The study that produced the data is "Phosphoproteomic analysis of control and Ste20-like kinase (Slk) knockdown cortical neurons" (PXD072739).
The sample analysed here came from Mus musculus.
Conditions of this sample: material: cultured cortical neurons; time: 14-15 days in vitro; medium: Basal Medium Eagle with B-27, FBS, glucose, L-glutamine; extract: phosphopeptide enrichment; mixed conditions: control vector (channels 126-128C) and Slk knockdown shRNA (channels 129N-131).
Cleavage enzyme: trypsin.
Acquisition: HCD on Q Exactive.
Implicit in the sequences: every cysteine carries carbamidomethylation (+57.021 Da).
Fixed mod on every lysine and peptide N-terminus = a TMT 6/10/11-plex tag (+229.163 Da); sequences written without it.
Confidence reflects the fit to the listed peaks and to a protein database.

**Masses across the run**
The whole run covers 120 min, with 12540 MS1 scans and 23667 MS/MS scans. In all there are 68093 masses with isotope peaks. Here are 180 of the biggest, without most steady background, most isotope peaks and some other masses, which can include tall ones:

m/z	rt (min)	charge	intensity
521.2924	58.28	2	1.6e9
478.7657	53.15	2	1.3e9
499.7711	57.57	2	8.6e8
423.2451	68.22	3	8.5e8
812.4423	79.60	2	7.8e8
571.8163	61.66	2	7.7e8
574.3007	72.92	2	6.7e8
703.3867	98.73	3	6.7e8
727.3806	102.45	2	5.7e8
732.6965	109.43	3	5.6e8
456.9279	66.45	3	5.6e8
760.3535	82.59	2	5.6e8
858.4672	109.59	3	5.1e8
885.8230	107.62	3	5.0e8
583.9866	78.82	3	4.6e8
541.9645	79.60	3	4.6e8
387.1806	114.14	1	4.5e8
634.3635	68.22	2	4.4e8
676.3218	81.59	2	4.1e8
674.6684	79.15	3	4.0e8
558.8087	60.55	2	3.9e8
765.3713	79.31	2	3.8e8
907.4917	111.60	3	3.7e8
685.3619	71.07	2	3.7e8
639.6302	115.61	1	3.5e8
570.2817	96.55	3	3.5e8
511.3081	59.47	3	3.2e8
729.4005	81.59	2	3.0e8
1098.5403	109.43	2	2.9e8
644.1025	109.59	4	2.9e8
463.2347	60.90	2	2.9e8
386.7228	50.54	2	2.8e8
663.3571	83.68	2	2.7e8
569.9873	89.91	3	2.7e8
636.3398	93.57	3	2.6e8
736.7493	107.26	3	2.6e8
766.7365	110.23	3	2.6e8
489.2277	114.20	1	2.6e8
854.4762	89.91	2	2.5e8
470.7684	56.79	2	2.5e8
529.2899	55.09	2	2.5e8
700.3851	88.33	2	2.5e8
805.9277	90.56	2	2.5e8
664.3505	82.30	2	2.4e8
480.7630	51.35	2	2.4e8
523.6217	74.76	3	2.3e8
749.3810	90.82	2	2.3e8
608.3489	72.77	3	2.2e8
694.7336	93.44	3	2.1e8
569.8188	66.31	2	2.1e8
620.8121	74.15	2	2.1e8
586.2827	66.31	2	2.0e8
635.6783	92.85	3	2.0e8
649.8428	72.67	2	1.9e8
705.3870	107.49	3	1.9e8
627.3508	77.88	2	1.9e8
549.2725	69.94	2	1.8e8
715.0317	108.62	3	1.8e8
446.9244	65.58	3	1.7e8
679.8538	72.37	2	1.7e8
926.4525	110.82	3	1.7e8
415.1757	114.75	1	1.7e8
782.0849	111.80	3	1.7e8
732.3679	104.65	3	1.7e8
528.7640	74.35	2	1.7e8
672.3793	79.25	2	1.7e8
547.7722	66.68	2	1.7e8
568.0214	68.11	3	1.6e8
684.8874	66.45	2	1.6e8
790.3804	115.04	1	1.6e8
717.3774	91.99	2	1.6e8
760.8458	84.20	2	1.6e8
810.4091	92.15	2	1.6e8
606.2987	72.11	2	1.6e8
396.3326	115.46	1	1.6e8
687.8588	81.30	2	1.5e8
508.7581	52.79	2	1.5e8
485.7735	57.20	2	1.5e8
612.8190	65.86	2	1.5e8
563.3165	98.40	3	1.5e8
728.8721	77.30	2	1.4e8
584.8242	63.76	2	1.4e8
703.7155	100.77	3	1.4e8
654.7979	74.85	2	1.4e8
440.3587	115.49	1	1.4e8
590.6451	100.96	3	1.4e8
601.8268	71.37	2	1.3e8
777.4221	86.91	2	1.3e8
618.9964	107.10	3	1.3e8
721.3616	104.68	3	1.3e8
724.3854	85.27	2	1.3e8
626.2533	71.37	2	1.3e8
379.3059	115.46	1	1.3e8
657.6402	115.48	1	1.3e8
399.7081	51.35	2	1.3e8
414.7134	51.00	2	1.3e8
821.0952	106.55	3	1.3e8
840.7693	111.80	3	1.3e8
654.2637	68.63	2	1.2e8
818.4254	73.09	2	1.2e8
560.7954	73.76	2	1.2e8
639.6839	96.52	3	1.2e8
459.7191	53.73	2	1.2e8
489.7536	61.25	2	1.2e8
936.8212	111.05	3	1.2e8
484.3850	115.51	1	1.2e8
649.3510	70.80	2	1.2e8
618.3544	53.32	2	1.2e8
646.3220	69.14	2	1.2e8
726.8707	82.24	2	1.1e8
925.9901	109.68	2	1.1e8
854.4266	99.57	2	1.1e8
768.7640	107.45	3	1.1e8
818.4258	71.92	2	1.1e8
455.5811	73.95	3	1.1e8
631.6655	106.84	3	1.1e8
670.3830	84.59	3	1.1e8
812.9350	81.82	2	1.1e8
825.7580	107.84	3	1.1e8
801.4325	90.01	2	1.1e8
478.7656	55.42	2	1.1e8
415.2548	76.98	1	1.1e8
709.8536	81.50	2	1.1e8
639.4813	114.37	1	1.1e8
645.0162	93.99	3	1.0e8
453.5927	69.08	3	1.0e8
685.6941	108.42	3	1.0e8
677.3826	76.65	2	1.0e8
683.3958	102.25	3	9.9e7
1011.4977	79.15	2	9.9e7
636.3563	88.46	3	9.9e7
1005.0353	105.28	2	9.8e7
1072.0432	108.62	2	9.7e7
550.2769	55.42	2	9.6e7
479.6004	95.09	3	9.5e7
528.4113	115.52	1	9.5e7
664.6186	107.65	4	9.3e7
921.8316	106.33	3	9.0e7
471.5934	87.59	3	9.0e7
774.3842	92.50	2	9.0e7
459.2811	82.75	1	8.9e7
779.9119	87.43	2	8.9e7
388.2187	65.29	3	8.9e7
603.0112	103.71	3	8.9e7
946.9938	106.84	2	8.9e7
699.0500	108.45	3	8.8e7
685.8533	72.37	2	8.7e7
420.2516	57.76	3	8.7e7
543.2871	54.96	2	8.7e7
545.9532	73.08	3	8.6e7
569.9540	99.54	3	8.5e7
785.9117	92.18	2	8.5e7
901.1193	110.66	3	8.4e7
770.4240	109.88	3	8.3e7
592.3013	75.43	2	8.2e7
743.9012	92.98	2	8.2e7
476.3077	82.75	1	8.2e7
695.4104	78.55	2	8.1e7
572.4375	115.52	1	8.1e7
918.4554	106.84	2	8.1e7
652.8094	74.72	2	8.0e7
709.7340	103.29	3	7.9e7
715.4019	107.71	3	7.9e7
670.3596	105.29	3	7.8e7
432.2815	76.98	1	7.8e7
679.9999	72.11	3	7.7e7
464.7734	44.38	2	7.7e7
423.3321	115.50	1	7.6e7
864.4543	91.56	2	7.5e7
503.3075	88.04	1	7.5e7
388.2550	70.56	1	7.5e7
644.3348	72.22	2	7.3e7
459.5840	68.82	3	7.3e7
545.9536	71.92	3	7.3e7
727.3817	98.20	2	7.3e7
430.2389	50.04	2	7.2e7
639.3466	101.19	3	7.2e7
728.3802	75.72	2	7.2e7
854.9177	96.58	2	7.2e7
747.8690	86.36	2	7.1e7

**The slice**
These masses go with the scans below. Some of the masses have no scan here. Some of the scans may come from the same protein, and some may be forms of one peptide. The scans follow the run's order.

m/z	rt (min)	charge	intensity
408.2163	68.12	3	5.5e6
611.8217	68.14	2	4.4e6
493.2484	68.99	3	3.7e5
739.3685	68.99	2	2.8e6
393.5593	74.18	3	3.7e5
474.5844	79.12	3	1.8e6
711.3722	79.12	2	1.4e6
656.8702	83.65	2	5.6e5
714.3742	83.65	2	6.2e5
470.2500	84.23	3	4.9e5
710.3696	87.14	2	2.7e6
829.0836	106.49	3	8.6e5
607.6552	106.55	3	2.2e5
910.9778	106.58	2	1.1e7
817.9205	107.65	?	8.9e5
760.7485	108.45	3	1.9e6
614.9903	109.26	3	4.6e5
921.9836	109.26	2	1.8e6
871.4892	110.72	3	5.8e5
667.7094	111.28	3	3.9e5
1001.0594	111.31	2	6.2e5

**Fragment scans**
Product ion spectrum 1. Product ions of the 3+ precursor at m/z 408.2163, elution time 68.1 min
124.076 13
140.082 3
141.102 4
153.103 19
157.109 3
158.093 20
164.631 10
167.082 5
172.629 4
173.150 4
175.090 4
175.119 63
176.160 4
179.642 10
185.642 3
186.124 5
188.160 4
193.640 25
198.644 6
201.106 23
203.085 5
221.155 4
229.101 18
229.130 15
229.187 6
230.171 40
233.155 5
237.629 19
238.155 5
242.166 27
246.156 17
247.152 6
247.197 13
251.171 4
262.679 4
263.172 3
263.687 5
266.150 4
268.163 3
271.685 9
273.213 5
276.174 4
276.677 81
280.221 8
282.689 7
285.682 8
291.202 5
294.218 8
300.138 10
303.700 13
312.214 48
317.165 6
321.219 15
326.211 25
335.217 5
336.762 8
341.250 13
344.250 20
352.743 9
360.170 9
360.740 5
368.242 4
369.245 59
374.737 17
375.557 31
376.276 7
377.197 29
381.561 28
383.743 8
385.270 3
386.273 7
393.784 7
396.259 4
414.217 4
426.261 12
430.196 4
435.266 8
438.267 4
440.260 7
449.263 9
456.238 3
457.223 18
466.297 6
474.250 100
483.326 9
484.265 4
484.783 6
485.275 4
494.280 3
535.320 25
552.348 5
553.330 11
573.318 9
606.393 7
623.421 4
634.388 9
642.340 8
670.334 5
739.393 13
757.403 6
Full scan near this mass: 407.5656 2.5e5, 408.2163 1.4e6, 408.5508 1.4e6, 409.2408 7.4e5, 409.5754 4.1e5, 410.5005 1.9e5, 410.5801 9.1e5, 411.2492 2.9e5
Candidates, best first:
- RPS(+79.97)VPMAR (very strong, 99%)
Protein: Tubulin polyglutamylase complex subunit 1 (Tpgs1, Q99MS8)
Ion assignments:
y1-H2O+	157.11
y1-NH3+	158.09
internal MA-CO	175.09
y1+	175.12
b1++	193.64
internal PM-CO	201.11
internal MA	203.09
internal PM	229.10
y2-NH3+	229.13
cleaved tag	230.17
y4++	237.63
b2++	242.17
y2+	246.16
b3-H3PO4++	276.68
internal PMA	300.14
b4-H3PO4++	326.21
y3-NH3+	360.17
b5-H3PO4++	374.74
prec-H3PO4+++	375.56
y3+	377.20
b1+	386.27
b6-H3PO4++	440.26
y4-H2O+	456.24
y4-NH3+	457.22
b2-NH3+	466.30
y4+	474.25
b2+	483.33
b3-H3PO4+	552.35
y5+	573.32
y6-H3PO4+	642.34
y7-H3PO4+	739.39

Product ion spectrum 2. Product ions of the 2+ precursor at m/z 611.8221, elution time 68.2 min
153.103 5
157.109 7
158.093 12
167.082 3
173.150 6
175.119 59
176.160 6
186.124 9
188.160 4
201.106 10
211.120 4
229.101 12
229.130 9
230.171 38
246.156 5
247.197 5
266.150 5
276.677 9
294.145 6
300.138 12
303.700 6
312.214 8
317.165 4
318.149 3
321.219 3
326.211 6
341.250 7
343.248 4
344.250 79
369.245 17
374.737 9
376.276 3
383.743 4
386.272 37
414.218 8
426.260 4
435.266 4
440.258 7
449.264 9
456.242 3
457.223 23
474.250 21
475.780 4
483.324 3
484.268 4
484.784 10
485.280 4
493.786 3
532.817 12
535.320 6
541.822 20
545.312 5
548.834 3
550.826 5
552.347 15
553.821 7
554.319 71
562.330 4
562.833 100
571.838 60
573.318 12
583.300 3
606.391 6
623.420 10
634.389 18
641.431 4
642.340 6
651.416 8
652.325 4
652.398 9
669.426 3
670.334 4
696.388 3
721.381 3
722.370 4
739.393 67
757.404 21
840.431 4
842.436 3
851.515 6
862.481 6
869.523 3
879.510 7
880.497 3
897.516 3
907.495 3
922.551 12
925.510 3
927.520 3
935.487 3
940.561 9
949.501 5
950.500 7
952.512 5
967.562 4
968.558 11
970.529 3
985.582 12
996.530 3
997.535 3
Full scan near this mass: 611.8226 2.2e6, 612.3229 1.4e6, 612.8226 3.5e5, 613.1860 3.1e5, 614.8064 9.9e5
The same neutral mass as scan 1, at another charge and at about the same time. The peaks in common include that scan's b1+, b2+, y1+, y2+, y4+ and y5+.
Candidates, best first:
- RPS(+79.97)VPMAR (very strong, 99%)
Protein: Tubulin polyglutamylase complex subunit 1 (Tpgs1, Q99MS8)
Ion assignments:
y1-H2O+	157.11
y1-NH3+	158.09
y1+	175.12
y2-NH3+	229.13
cleaved tag	230.17
y2+	246.16
internal PMA	300.14
b4-H3PO4++	326.21
b5-H3PO4++	374.74
b1+	386.27
b6-H3PO4++	440.26
y4-H2O+	456.24
y4-NH3+	457.22
y4+	474.25
b7-H3PO4++	475.78
b2+	483.32
b3-H3PO4+	552.35
prec-H3PO4++	562.83
y5+	573.32
y6-H3PO4+	642.34
b4-H3PO4+	651.42
y7-H3PO4+	739.39
b6-H3PO4+	879.51

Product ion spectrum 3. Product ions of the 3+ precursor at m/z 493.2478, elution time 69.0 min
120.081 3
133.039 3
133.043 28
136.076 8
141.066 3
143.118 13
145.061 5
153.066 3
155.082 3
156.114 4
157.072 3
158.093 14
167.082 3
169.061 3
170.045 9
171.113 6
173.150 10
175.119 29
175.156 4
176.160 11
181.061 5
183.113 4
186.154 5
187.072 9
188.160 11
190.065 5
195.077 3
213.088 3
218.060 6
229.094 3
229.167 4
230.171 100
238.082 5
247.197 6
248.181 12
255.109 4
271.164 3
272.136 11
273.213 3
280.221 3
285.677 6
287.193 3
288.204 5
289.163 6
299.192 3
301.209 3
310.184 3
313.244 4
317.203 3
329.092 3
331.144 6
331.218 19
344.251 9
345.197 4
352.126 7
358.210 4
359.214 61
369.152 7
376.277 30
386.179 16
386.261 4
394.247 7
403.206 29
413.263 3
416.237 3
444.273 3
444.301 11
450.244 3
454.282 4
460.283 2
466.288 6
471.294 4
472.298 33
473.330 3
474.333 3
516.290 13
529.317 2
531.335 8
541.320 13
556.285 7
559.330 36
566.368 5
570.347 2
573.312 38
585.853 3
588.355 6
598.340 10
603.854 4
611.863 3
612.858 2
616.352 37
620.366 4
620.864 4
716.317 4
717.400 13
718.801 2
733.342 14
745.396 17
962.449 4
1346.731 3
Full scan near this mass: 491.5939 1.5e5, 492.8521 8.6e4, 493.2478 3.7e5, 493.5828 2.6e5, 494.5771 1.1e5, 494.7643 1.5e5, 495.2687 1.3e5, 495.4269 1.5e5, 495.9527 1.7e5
Candidates, best first:
- ELSGECGLNNR (very strong, 99%)
Protein: Tuberin (Tsc2, Q61037)
Ion assignments:
imm. C(cam)	133.04
internal GL-CO	143.12
internal SG	145.06
y1-NH3+	158.09
internal GE-H2O	169.06
internal GL	171.11
y1+	175.12
internal GE	187.07
internal CG-CO	190.07
internal CG	218.06
internal NN	229.09
cleaved tag	230.17
y2-NH3+	272.14
y2+	289.16
internal CGL	331.14
a1+	331.22
b1+	359.21
y3-NH3+	386.18
y3+	403.21
a2+	444.30
b2+	472.30
y4+	516.29
a3+	531.34
b3-H2O+	541.32
y5-NH3+	556.29
b3+	559.33
y5+	573.31
a4+	588.36
b4-H2O+	598.34
b4+	616.35
y6-NH3+	716.32
a5+	717.40
y6+	733.34
b5+	745.40
b7+	962.45

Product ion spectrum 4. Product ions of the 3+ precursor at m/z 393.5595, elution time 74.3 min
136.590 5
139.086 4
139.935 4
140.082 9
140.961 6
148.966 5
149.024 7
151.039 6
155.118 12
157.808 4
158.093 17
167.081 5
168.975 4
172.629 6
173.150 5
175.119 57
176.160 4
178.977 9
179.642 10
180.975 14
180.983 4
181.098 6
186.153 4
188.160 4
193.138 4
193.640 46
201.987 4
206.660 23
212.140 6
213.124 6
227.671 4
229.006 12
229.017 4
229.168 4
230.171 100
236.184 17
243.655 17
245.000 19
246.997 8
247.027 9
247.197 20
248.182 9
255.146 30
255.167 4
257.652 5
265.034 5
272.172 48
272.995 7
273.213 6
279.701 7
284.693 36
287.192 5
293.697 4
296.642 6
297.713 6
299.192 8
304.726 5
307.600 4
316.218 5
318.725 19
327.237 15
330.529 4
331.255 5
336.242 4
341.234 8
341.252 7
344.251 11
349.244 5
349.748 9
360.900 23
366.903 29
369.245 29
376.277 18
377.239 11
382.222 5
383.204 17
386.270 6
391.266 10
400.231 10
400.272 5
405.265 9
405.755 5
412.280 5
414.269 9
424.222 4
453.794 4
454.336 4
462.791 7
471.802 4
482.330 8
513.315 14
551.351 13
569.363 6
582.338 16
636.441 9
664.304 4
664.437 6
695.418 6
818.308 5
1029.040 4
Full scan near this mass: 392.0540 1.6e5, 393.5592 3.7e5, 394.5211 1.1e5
Candidates, best first:
- RLS(+79.97)LQPR (very strong, 99%)
Protein: Pleckstrin homology domain-containing family A member 6 (Plekha6, Q7TQG1)
Ion assignments:
y2++	136.59
y1-NH3+	158.09
y1+	175.12
b1++	193.64
cleaved tag	230.17
y2-NH3+	255.15
y2+	272.17
b3-H3PO4++	284.69
b4-H3PO4++	341.23
prec-H3PO4+++	360.90
y3-H2O+	382.22
y3-NH3+	383.20
b1+	386.27
y3+	400.23
b5-H3PO4++	405.27
b6-H3PO4++	453.79
b2-NH3+	482.33
y4+	513.32
y5-H3PO4+	582.34
y6-H3PO4+	695.42

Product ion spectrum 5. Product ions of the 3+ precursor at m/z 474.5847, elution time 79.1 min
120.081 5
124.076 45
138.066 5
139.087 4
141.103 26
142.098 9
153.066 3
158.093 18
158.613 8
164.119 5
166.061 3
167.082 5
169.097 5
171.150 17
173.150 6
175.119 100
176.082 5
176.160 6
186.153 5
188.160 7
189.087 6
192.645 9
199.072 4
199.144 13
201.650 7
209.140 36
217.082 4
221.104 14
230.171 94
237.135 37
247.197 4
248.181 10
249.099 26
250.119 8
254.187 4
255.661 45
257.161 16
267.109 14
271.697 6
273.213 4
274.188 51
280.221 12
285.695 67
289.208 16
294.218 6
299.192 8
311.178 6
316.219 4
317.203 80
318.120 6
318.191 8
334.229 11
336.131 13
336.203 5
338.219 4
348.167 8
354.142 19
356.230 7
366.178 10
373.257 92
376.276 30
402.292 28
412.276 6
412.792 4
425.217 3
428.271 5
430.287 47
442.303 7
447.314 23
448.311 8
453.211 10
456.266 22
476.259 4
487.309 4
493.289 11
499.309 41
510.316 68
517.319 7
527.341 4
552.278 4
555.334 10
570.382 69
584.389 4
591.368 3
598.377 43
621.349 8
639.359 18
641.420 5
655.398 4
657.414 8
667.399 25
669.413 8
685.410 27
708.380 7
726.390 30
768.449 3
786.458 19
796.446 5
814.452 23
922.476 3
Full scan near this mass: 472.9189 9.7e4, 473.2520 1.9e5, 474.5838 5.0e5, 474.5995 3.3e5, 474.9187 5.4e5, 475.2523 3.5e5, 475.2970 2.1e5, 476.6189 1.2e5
Candidates, best first:
- SIS(+79.97)VSEHVVR (strong, 90%)
- SISVS(+79.97)EHVVR (very weak, 5%)
Protein: Tuberin (Tsc2, Q61037)
Ion assignments under the best match:
y1-NH3+	158.09
internal VV-CO	171.15
y1+	175.12
internal SE-CO	189.09
internal SE-H2O	199.07
internal VV	199.14
internal HV-CO	209.14
internal SE	217.08
cleaved tag	230.17
internal HV	237.14
internal EH-H2O	249.10
y4++	255.66
y2-NH3+	257.16
internal EH	267.11
y2+	274.19
a1+	289.21
y5-H2O++	311.18
b1+	317.20
internal SEH-H2O	336.13
internal HVV	336.20
internal EHV-H2O	348.17
internal SEH	354.14
y3-NH3+	356.23
internal EHV	366.18
y3+	373.26
a2+	402.29
b2-H2O+	412.28
b2+	430.29
internal VSEH	453.21
b7-H3PO4++	476.26
y4-NH3+	493.29
b3-H3PO4+	499.31
y4+	510.32
b4-H3PO4+	598.38
y5-H2O+	621.35
y5+	639.36
b5-H3PO4+	685.41
y6-H2O+	708.38
y6+	726.39
b6-H3PO4+	814.45

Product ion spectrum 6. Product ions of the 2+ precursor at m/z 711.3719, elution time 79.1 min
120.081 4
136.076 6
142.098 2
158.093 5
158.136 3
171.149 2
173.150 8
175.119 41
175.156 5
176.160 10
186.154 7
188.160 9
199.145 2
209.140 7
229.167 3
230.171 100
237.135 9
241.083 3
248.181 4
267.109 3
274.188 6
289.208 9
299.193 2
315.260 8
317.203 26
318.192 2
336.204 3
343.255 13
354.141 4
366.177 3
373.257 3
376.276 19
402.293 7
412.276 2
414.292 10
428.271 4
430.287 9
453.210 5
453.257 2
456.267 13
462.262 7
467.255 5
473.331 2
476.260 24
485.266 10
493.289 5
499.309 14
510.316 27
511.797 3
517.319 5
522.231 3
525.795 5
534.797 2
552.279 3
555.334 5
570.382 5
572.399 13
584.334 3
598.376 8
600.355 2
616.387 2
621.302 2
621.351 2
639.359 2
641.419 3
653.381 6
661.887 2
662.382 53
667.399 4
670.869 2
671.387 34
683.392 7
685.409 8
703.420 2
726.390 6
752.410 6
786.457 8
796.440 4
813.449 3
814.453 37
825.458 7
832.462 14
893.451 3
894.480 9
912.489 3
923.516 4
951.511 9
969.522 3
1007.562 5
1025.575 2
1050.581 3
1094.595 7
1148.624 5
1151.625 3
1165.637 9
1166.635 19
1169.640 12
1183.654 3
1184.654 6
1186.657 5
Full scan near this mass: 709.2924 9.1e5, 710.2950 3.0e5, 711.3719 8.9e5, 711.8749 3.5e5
Same neutral mass as scan 5, at another charge and at about the same time. Shared peaks include scan 5's b1+, b2+, y1+, y2+, y3+, y4+, y5+ and y6+.
Candidates, best first:
- SIS(+79.97)VSEHVVR (strong, 85%)
- SISVS(+79.97)EHVVR (very weak, 15%)
Protein: Tuberin (Tsc2, Q61037)
Ion assignments under the best match:
y1-NH3+	158.09
y1+	175.12
cleaved tag	230.17
y2+	274.19
a1+	289.21
b1+	317.20
internal HVV	336.20
internal SEH	354.14
internal EHV	366.18
y3+	373.26
a2+	402.29
b2-H2O+	412.28
b2+	430.29
internal VSEH	453.21
b7-H3PO4++	476.26
y4-NH3+	493.29
b3-H3PO4+	499.31
y4+	510.32
b8-H3PO4++	525.80
b4-H3PO4+	598.38
y5-H2O+	621.35
y5+	639.36
prec-H3PO4++	662.38
b5-H3PO4+	685.41
y6+	726.39
b6-H3PO4+	814.45
y7+	825.46
y8-H3PO4+	894.48
b7-H3PO4+	951.51
y9-H3PO4+	1007.56
b8-H3PO4+	1050.58

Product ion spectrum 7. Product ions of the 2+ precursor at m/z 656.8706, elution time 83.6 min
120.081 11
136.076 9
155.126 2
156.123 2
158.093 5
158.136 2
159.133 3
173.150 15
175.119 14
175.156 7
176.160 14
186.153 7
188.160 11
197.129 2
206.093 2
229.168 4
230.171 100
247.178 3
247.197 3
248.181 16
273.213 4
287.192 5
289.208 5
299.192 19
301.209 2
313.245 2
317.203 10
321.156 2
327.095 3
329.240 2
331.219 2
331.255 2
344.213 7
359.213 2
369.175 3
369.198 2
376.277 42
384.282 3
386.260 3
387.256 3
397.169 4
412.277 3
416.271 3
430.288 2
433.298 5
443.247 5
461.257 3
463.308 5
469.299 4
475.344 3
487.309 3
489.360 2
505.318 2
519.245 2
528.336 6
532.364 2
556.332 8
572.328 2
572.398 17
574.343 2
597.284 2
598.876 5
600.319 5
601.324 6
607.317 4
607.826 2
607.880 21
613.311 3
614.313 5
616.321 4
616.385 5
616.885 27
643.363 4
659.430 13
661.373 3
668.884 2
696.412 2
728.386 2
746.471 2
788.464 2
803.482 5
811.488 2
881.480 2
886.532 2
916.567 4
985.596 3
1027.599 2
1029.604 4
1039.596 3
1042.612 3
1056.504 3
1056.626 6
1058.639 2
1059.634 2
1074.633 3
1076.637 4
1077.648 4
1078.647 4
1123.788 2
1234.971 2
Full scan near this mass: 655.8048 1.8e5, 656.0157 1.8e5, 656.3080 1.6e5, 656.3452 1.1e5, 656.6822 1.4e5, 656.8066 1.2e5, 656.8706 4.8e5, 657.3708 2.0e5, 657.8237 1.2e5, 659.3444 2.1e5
Candidates, best first:
- S(+79.97)LGSSPVK (very strong, 98%)
Protein: Retroelement silencing factor 1 (Resf1, Q5DTW7)
Ion assignments:
cleaved tag	230.17
a1+	369.18
y1+	376.28
b1+	397.17
b2-H3PO4+	412.28
b3-H3PO4+	469.30
y2+	475.34
b4-H3PO4+	556.33
y3+	572.40
prec-H3PO4++	607.88
b5-H3PO4+	643.36
y4+	659.43
y6+	803.48
y7+	916.57

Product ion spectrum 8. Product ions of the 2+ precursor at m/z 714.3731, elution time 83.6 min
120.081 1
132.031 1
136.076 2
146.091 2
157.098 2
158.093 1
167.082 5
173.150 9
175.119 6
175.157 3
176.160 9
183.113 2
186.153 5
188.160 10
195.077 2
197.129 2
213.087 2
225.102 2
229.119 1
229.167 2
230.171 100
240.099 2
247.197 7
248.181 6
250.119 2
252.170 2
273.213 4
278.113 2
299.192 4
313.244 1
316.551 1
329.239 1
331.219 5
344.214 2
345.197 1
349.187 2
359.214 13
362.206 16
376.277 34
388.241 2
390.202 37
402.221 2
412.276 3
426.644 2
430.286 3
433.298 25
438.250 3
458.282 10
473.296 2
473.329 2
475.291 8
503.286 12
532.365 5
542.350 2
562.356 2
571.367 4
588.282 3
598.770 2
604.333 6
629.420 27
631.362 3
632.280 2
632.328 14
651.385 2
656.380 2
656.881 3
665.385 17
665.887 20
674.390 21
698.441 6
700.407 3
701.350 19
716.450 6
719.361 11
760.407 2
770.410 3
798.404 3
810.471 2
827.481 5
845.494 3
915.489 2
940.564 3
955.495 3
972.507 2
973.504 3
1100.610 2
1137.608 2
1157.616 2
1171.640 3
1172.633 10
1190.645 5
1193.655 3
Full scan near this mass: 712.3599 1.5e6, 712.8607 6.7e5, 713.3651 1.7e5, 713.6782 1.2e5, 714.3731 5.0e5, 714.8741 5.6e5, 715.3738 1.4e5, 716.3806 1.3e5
Candidates, best first:
- CLES(+79.97)PVGK (very strong, 99%)
Protein: Casein kinase I isoform alpha (Csnk1a1, E9Q3W1)
Ion assignments:
cleaved tag	230.17
a1+	362.21
y1+	376.28
b1+	390.20
y2+	433.30
a2+	475.29
b2+	503.29
y3+	532.37
a3+	604.33
y4+	629.42
b3+	632.33
prec-H3PO4++	665.39
prec-H3PO4++ isotope	665.89
y5-H3PO4+	698.44
b4-H3PO4+	701.35
b5-H3PO4+	798.40
y6-H3PO4+	827.48
y7-H3PO4+	940.56

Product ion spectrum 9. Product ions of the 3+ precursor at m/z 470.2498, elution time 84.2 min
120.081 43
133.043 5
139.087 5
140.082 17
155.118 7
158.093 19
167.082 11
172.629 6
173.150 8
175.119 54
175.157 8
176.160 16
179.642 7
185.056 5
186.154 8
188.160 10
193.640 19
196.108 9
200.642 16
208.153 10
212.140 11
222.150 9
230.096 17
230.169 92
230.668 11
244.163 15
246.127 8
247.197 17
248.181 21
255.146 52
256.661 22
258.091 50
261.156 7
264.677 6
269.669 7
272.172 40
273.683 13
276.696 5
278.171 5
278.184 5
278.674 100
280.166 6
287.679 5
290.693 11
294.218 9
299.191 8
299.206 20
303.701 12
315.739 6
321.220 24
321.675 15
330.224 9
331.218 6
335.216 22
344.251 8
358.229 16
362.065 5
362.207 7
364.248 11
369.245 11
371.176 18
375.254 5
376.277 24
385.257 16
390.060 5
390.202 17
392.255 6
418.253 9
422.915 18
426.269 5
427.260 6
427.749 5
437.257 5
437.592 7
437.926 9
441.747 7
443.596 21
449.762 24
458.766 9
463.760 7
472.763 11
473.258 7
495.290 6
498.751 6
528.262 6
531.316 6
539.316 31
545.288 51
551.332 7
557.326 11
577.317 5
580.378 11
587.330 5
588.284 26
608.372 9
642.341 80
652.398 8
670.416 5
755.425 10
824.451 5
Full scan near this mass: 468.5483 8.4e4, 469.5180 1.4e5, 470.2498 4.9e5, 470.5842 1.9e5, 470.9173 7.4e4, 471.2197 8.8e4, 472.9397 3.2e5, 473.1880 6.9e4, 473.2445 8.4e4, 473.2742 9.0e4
Candidates, best first:
- RTS(+79.97)LPCIPR (strong, 95%)
Protein: cGMP-inhibited 3',5'-cyclic phosphodiesterase 3A (Pde3a, Q9Z0X4)
Ion assignments:
imm. C(cam)	133.04
y1-NH3+	158.09
y1+	175.12
b1++	193.64
cleaved tag	230.17
b2++	244.16
y2-NH3+	255.15
y2+	272.17
b3-H3PO4++	278.67
y5++	321.68
b4-H3PO4++	335.22
internal LPC	371.18
y3+	385.26
prec-H3PO4+++	437.59
prec-H3PO4+++ isotope	437.93
b6-H3PO4++	463.76
y4-NH3+	528.26
y4+	545.29
y5+	642.34
y6+	755.43
y7-H3PO4+	824.45

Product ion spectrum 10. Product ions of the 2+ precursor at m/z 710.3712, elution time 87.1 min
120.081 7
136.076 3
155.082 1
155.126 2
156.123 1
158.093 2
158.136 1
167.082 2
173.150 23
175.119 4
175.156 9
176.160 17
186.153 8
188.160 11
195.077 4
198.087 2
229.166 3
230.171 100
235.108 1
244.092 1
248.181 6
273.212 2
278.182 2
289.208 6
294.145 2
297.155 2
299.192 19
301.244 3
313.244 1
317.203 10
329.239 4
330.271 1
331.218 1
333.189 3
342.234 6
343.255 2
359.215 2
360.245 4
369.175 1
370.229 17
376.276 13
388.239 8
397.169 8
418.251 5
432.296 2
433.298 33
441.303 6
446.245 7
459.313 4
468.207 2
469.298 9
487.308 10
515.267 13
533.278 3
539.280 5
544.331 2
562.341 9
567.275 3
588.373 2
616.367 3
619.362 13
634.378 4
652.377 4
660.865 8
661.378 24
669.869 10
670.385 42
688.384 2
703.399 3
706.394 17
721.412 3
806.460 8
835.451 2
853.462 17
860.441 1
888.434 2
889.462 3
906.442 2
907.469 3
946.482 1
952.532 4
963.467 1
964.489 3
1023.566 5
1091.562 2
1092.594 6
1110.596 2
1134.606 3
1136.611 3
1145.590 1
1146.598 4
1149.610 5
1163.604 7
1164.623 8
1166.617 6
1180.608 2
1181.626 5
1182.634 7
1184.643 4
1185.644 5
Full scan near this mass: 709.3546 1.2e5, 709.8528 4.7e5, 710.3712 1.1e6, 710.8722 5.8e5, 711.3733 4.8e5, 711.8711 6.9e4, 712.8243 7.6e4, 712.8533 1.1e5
Candidates, best first:
- S(+79.97)AVFSGEGK (very strong, 99%)
Protein: Pleckstrin homology domain-containing family A member 6 (Plekha6, Q7TQG1)
Ion assignments:
imm. F	120.08
cleaved tag	230.17
internal GEG	244.09
a1+	369.18
b2-H3PO4+	370.23
y1+	376.28
b1+	397.17
y2+	433.30
b2+	468.21
b3-H3PO4+	469.30
a3+	539.28
y3-H2O+	544.33
y3+	562.34
b3+	567.28
b4-H3PO4+	616.37
y4+	619.36
prec-H3PO4++	661.38
y5-H2O+	688.38
b5-H3PO4+	703.40
y5+	706.39
y6-H2O+	835.45
y6+	853.46
b7-H3PO4+	889.46
b8-H3PO4+	946.48
y7+	952.53
y8+	1023.57

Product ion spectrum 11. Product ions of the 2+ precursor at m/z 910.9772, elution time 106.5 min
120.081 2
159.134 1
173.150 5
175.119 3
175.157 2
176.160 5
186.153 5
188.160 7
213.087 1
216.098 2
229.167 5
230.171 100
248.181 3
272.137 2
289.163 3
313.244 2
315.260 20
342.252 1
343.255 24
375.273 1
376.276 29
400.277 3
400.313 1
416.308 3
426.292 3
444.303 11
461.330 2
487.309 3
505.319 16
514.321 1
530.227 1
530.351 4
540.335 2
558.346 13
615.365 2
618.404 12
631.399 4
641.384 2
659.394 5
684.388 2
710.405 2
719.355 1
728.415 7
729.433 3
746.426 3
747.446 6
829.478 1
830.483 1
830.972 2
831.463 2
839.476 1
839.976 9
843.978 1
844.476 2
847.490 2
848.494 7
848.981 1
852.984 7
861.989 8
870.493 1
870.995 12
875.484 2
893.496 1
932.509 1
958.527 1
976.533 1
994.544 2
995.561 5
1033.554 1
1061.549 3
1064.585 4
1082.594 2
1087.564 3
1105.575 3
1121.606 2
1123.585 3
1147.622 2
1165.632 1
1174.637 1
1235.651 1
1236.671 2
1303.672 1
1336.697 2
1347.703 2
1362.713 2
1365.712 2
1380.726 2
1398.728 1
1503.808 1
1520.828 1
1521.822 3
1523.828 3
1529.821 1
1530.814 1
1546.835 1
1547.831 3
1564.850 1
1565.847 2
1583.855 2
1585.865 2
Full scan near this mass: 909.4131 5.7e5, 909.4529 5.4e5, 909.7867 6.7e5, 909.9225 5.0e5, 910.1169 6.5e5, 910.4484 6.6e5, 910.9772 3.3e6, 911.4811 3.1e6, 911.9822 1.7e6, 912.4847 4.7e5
Candidates, best first:
- LTNTS(+79.97)FTEIEK (strong, 90%)
- LTNTSFT(+79.97)EIEK (very weak, 5%)
Protein: ADP-ribosylation factor GTPase-activating protein 3 (Arfgap3, Q9D8S3)
Ion assignments under the best match:
imm. F	120.08
internal TN	216.10
cleaved tag	230.17
a1+	315.26
b1+	343.26
y1+	376.28
a2+	416.31
b2-H2O+	426.29
b2+	444.30
y2-H2O+	487.31
y2+	505.32
a3+	530.35
b3-H2O+	540.34
b3+	558.35
y3+	618.40
a4+	631.40
b4-H2O+	641.38
b4+	659.39
b5-H3PO4+	728.42
y4-H2O+	729.43
y4+	747.45
y5-H2O+	830.48
y5-NH3+	831.46
y5+	848.49
prec-H3PO4++	861.99
b6-H3PO4+	875.48
b7-H3PO4+	976.53
y6+	995.56
y7-H3PO4+	1064.59
b8-H3PO4+	1105.58
y8-H3PO4+	1165.63
b10-H3PO4+	1347.70
y10-H3PO4+	1380.73

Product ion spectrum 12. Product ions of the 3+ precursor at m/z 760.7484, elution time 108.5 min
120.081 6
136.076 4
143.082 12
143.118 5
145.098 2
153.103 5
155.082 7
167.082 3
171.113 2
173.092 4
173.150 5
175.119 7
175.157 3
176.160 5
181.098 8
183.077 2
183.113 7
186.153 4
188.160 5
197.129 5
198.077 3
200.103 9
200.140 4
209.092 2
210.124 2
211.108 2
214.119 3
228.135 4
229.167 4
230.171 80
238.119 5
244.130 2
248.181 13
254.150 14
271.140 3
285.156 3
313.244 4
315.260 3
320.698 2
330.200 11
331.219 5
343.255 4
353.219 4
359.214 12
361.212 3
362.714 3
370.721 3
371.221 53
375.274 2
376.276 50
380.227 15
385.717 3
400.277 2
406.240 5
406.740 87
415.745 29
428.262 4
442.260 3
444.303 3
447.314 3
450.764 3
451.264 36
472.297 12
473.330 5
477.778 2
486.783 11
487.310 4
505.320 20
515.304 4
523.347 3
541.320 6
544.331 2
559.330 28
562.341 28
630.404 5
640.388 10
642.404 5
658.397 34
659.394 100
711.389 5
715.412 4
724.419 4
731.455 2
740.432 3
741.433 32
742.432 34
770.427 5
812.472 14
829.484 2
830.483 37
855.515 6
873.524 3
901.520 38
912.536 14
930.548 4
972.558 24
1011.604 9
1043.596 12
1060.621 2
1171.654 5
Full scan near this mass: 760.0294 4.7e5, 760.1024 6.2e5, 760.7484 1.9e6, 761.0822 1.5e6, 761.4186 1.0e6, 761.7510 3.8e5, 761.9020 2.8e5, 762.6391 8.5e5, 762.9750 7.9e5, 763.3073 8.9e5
Candidates, best first:
- ELSVTAAAAQVGLT(+79.97)PGEK (very strong, 99%)
Protein: G protein-regulated inducer of neurite outgrowth 3 (Gprin3, Q8BWS5)
Ion assignments:
internal AA	143.08
internal GL-CO	143.12
internal TA-CO	145.10
internal PG	155.08
internal GL	171.11
internal TA	173.09
internal AQ	200.10
internal QV-CO	200.14
internal AAA	214.12
internal QV	228.14
cleaved tag	230.17
internal TAA	244.13
internal AAQ	271.14
internal QVG	285.16
y4++	330.20
a1+	331.22
b1+	359.21
y1+	376.28
y6-H3PO4++	428.26
a2+	444.30
b2+	472.30
y2-H2O+	487.31
y2+	505.32
b3-H2O+	541.32
y3-H2O+	544.33
b3+	559.33
y3+	562.34
a4+	630.40
b4-H2O+	640.39
b4+	658.40
y4+	659.39
b5-H2O+	741.43
y5-H3PO4+	742.43
b6-H2O+	812.47
b6+	830.48
y6-H3PO4+	855.52
a7+	873.52
b7+	901.52
y7-H3PO4+	912.54
b8+	972.56
y8-H3PO4+	1011.60
b9+	1043.60
b10+	1171.65

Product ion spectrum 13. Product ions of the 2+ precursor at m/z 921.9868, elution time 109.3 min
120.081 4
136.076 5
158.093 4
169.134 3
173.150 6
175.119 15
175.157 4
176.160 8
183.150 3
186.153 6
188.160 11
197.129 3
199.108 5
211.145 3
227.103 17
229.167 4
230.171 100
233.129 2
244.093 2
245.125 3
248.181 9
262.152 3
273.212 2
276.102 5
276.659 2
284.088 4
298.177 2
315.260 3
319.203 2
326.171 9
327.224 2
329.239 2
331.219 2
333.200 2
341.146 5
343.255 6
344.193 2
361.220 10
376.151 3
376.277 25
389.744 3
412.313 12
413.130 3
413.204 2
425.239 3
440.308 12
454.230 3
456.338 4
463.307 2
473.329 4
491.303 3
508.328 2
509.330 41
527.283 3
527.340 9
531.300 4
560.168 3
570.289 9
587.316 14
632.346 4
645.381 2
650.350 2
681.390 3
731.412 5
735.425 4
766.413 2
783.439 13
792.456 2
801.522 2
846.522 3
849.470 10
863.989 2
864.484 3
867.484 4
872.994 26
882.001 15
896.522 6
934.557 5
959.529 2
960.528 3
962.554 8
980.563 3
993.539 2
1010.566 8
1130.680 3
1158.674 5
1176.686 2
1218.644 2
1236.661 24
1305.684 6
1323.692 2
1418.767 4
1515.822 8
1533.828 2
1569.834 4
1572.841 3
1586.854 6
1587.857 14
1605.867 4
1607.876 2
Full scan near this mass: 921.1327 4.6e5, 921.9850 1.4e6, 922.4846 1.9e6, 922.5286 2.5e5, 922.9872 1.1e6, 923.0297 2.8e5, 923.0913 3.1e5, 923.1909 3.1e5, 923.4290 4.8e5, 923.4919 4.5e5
Candidates, best first:
- PLS(+79.97)PENLPVPEVSR (very strong, 99%)
Protein: Coiled-coil domain-containing protein 86 (Ccdc86, Q9JJ89)
Ion assignments:
y1-NH3+	158.09
y1+	175.12
cleaved tag	230.17
y2-NH3+	245.13
y2+	262.15
internal VPE	326.17
b1+	327.22
internal PEN	341.15
y3-NH3+	344.19
y3+	361.22
a2+	412.31
internal PEVS	413.20
internal VPEV	425.24
b2+	440.31
internal PENL	454.23
b3-H3PO4+	509.33
y5-NH3+	570.29
y5+	587.32
internal PENLPV	650.35
b5-H3PO4+	735.43
y7-NH3+	766.41
y7+	783.44
b6-H3PO4+	849.47
prec-H3PO4++	872.99
y8+	896.52
b7-H3PO4+	962.55
y9-NH3+	993.54
y9+	1010.57
b9-H3PO4+	1158.67
y11-H2O+	1218.64
y11+	1236.66
y12-H3PO4+	1305.68
y13-H3PO4+	1418.77

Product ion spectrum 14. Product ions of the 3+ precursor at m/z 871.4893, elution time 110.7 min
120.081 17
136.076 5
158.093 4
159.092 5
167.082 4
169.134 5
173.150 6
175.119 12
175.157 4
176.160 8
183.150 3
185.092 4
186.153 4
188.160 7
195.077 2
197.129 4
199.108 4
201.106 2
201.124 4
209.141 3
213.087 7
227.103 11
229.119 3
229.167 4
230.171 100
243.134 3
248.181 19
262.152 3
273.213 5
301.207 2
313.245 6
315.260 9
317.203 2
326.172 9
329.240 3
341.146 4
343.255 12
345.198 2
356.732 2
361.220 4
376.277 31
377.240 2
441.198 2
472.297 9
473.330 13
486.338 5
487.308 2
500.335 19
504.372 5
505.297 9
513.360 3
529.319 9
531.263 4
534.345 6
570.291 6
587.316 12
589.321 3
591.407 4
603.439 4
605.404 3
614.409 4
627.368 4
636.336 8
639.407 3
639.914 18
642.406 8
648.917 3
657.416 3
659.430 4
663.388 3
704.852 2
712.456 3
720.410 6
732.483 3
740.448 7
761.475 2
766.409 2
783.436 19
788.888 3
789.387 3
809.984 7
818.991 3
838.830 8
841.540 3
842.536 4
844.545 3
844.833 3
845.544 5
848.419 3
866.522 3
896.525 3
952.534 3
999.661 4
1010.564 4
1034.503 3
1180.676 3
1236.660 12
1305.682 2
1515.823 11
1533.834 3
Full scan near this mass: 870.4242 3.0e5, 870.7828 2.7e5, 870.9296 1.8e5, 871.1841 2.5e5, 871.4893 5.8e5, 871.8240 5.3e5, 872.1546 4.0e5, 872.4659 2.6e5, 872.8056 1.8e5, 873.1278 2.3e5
Relative to scan 13, this peptide measures about 769.49 Da heavier. Recurring here: scan 13's y1+, y2+, y3+, y5+, y7+, y8+, y9+ and y11+.
Candidates, best first:
- LEGLKPLS(+79.97)PENLPVPEVSR (very strong, 99%)
Protein: Coiled-coil domain-containing protein 86 (Ccdc86, Q9JJ89)
Ion assignments:
y1-NH3+	158.09
y1+	175.12
cleaved tag	230.17
y2+	262.15
a1+	315.26
internal VPE	326.17
internal PEN	341.15
b1+	343.26
y3+	361.22
b2+	472.30
b5++	500.34
b3+	529.32
y5-NH3+	570.29
y5+	587.32
b7++	605.40
a4+	614.41
b8-H3PO4++	639.91
b4+	642.41
internal EGLK	657.42
y7-NH3+	766.41
y7+	783.44
b11-H3PO4++	809.98
prec-H3PO4+++	838.83
b12-H3PO4++	866.52
y8+	896.53
b5+	999.66
y9+	1010.56
y11+	1236.66
y12-H3PO4+	1305.68
y14-H3PO4+	1515.82

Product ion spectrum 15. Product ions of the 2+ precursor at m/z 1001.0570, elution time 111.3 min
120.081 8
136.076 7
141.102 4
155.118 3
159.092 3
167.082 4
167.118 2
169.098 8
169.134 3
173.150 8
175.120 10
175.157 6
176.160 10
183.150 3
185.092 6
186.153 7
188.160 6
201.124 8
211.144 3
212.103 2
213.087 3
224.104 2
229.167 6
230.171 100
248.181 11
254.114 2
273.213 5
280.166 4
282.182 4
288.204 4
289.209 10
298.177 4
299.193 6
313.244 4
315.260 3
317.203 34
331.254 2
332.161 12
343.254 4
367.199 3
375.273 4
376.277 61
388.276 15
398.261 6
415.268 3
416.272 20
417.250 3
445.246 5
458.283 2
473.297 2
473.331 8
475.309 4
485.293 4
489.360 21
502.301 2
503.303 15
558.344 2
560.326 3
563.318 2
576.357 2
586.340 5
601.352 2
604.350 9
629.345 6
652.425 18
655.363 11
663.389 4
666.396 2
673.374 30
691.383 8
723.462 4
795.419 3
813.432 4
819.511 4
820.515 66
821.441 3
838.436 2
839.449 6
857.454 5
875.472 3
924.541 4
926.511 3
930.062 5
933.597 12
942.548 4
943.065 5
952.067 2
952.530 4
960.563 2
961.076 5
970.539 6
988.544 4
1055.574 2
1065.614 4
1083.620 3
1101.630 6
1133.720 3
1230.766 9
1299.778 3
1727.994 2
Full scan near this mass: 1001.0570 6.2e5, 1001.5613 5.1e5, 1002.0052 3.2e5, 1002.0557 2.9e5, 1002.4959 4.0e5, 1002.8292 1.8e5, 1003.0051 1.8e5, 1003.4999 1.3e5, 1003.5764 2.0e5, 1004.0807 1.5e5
Candidates, best first:
- SVSTS(+79.97)PSILPAYLK (strong, 95%)
Protein: G protein-regulated inducer of neurite outgrowth 3 (Gprin3, Q8BWS5)
Ion assignments:
imm. Y	136.08
internal PA-CO	141.10
internal PS-H2O	167.08
internal PA	169.10
internal LP-CO	183.15
internal PS	185.09
internal SI	201.12
internal LP	211.14
cleaved tag	230.17
internal PSI-H2O	280.17
internal LPA	282.18
a1+	289.21
internal PSI	298.18
b1+	317.20
internal PAY	332.16
y1+	376.28
a2+	388.28
b2-H2O+	398.26
b2+	416.27
internal LPAY	445.25
a3+	475.31
b3-H2O+	485.29
y2+	489.36
b3+	503.30
a4+	576.36
b4-H2O+	586.34
b4+	604.35
y3+	652.43
b5-H3PO4+	673.37
y4+	723.46
y5+	820.52
b7-H3PO4+	857.45
y6+	933.60
prec-H3PO4++	952.07
b8-H3PO4+	970.54
b9-H3PO4+	1083.62
y8+	1133.72
y9+	1230.77
y10-H3PO4+	1299.78

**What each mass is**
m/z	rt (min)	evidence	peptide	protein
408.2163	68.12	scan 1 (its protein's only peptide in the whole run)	RPS(+79.97)VPMAR	Tpgs1 (rests on one peptide)
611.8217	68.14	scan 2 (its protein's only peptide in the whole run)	RPS(+79.97)VPMAR	Tpgs1 (rests on one peptide)
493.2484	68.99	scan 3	ELSGECGLNNR	Tsc2
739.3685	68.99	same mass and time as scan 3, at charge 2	ELSGECGLNNR	Tsc2
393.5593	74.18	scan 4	RLS(+79.97)LQPR	Plekha6
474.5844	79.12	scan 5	SIS(+79.97)VSEHVVR (site uncertain)	Tsc2
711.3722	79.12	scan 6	SIS(+79.97)VSEHVVR (site uncertain)	Tsc2
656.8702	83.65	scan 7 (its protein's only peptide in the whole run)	S(+79.97)LGSSPVK	Resf1 (rests on one peptide)
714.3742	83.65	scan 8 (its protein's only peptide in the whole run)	CLES(+79.97)PVGK	Csnk1a1 (rests on one peptide)
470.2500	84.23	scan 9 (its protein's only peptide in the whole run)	RTS(+79.97)LPCIPR	Pde3a (rests on one peptide)
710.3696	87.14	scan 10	S(+79.97)AVFSGEGK	Plekha6
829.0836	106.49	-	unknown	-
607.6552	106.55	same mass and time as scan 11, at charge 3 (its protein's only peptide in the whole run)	LTNTS(+79.97)FTEIEK (site uncertain)	Arfgap3 (rests on one peptide)
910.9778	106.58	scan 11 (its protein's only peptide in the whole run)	LTNTS(+79.97)FTEIEK (site uncertain)	Arfgap3 (rests on one peptide)
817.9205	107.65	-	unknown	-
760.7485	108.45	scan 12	ELSVTAAAAQVGLT(+79.97)PGEK	Gprin3
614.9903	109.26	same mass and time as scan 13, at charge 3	PLS(+79.97)PENLPVPEVSR	Ccdc86
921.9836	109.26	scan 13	PLS(+79.97)PENLPVPEVSR	Ccdc86
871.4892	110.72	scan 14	LEGLKPLS(+79.97)PENLPVPEVSR	Ccdc86
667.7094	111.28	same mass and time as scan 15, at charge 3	SVSTS(+79.97)PSILPAYLK	Gprin3
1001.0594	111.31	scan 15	SVSTS(+79.97)PSILPAYLK	Gprin3

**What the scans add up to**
- Scans 3, 5 and 6: 2 peptides of Tuberin (Tsc2, Q61037). These scans cover residues 47-57 and 979-988 of its 1814 residues.
- Scans 4 and 10: 2 peptides of Pleckstrin homology domain-containing family A member 6 (Plekha6, Q7TQG1). These scans cover residues 446-452 and 933-941 of its 1173 residues.
- Scans 12 and 15: 2 peptides of G protein-regulated inducer of neurite outgrowth 3 (Gprin3, Q8BWS5). These scans cover residues 323-336 and 633-650 of its 763 residues.
- Scans 13 and 14: 2 peptides of Coiled-coil domain-containing protein 86 (Ccdc86, Q9JJ89). These scans cover residues 11-29 of its 426 residues.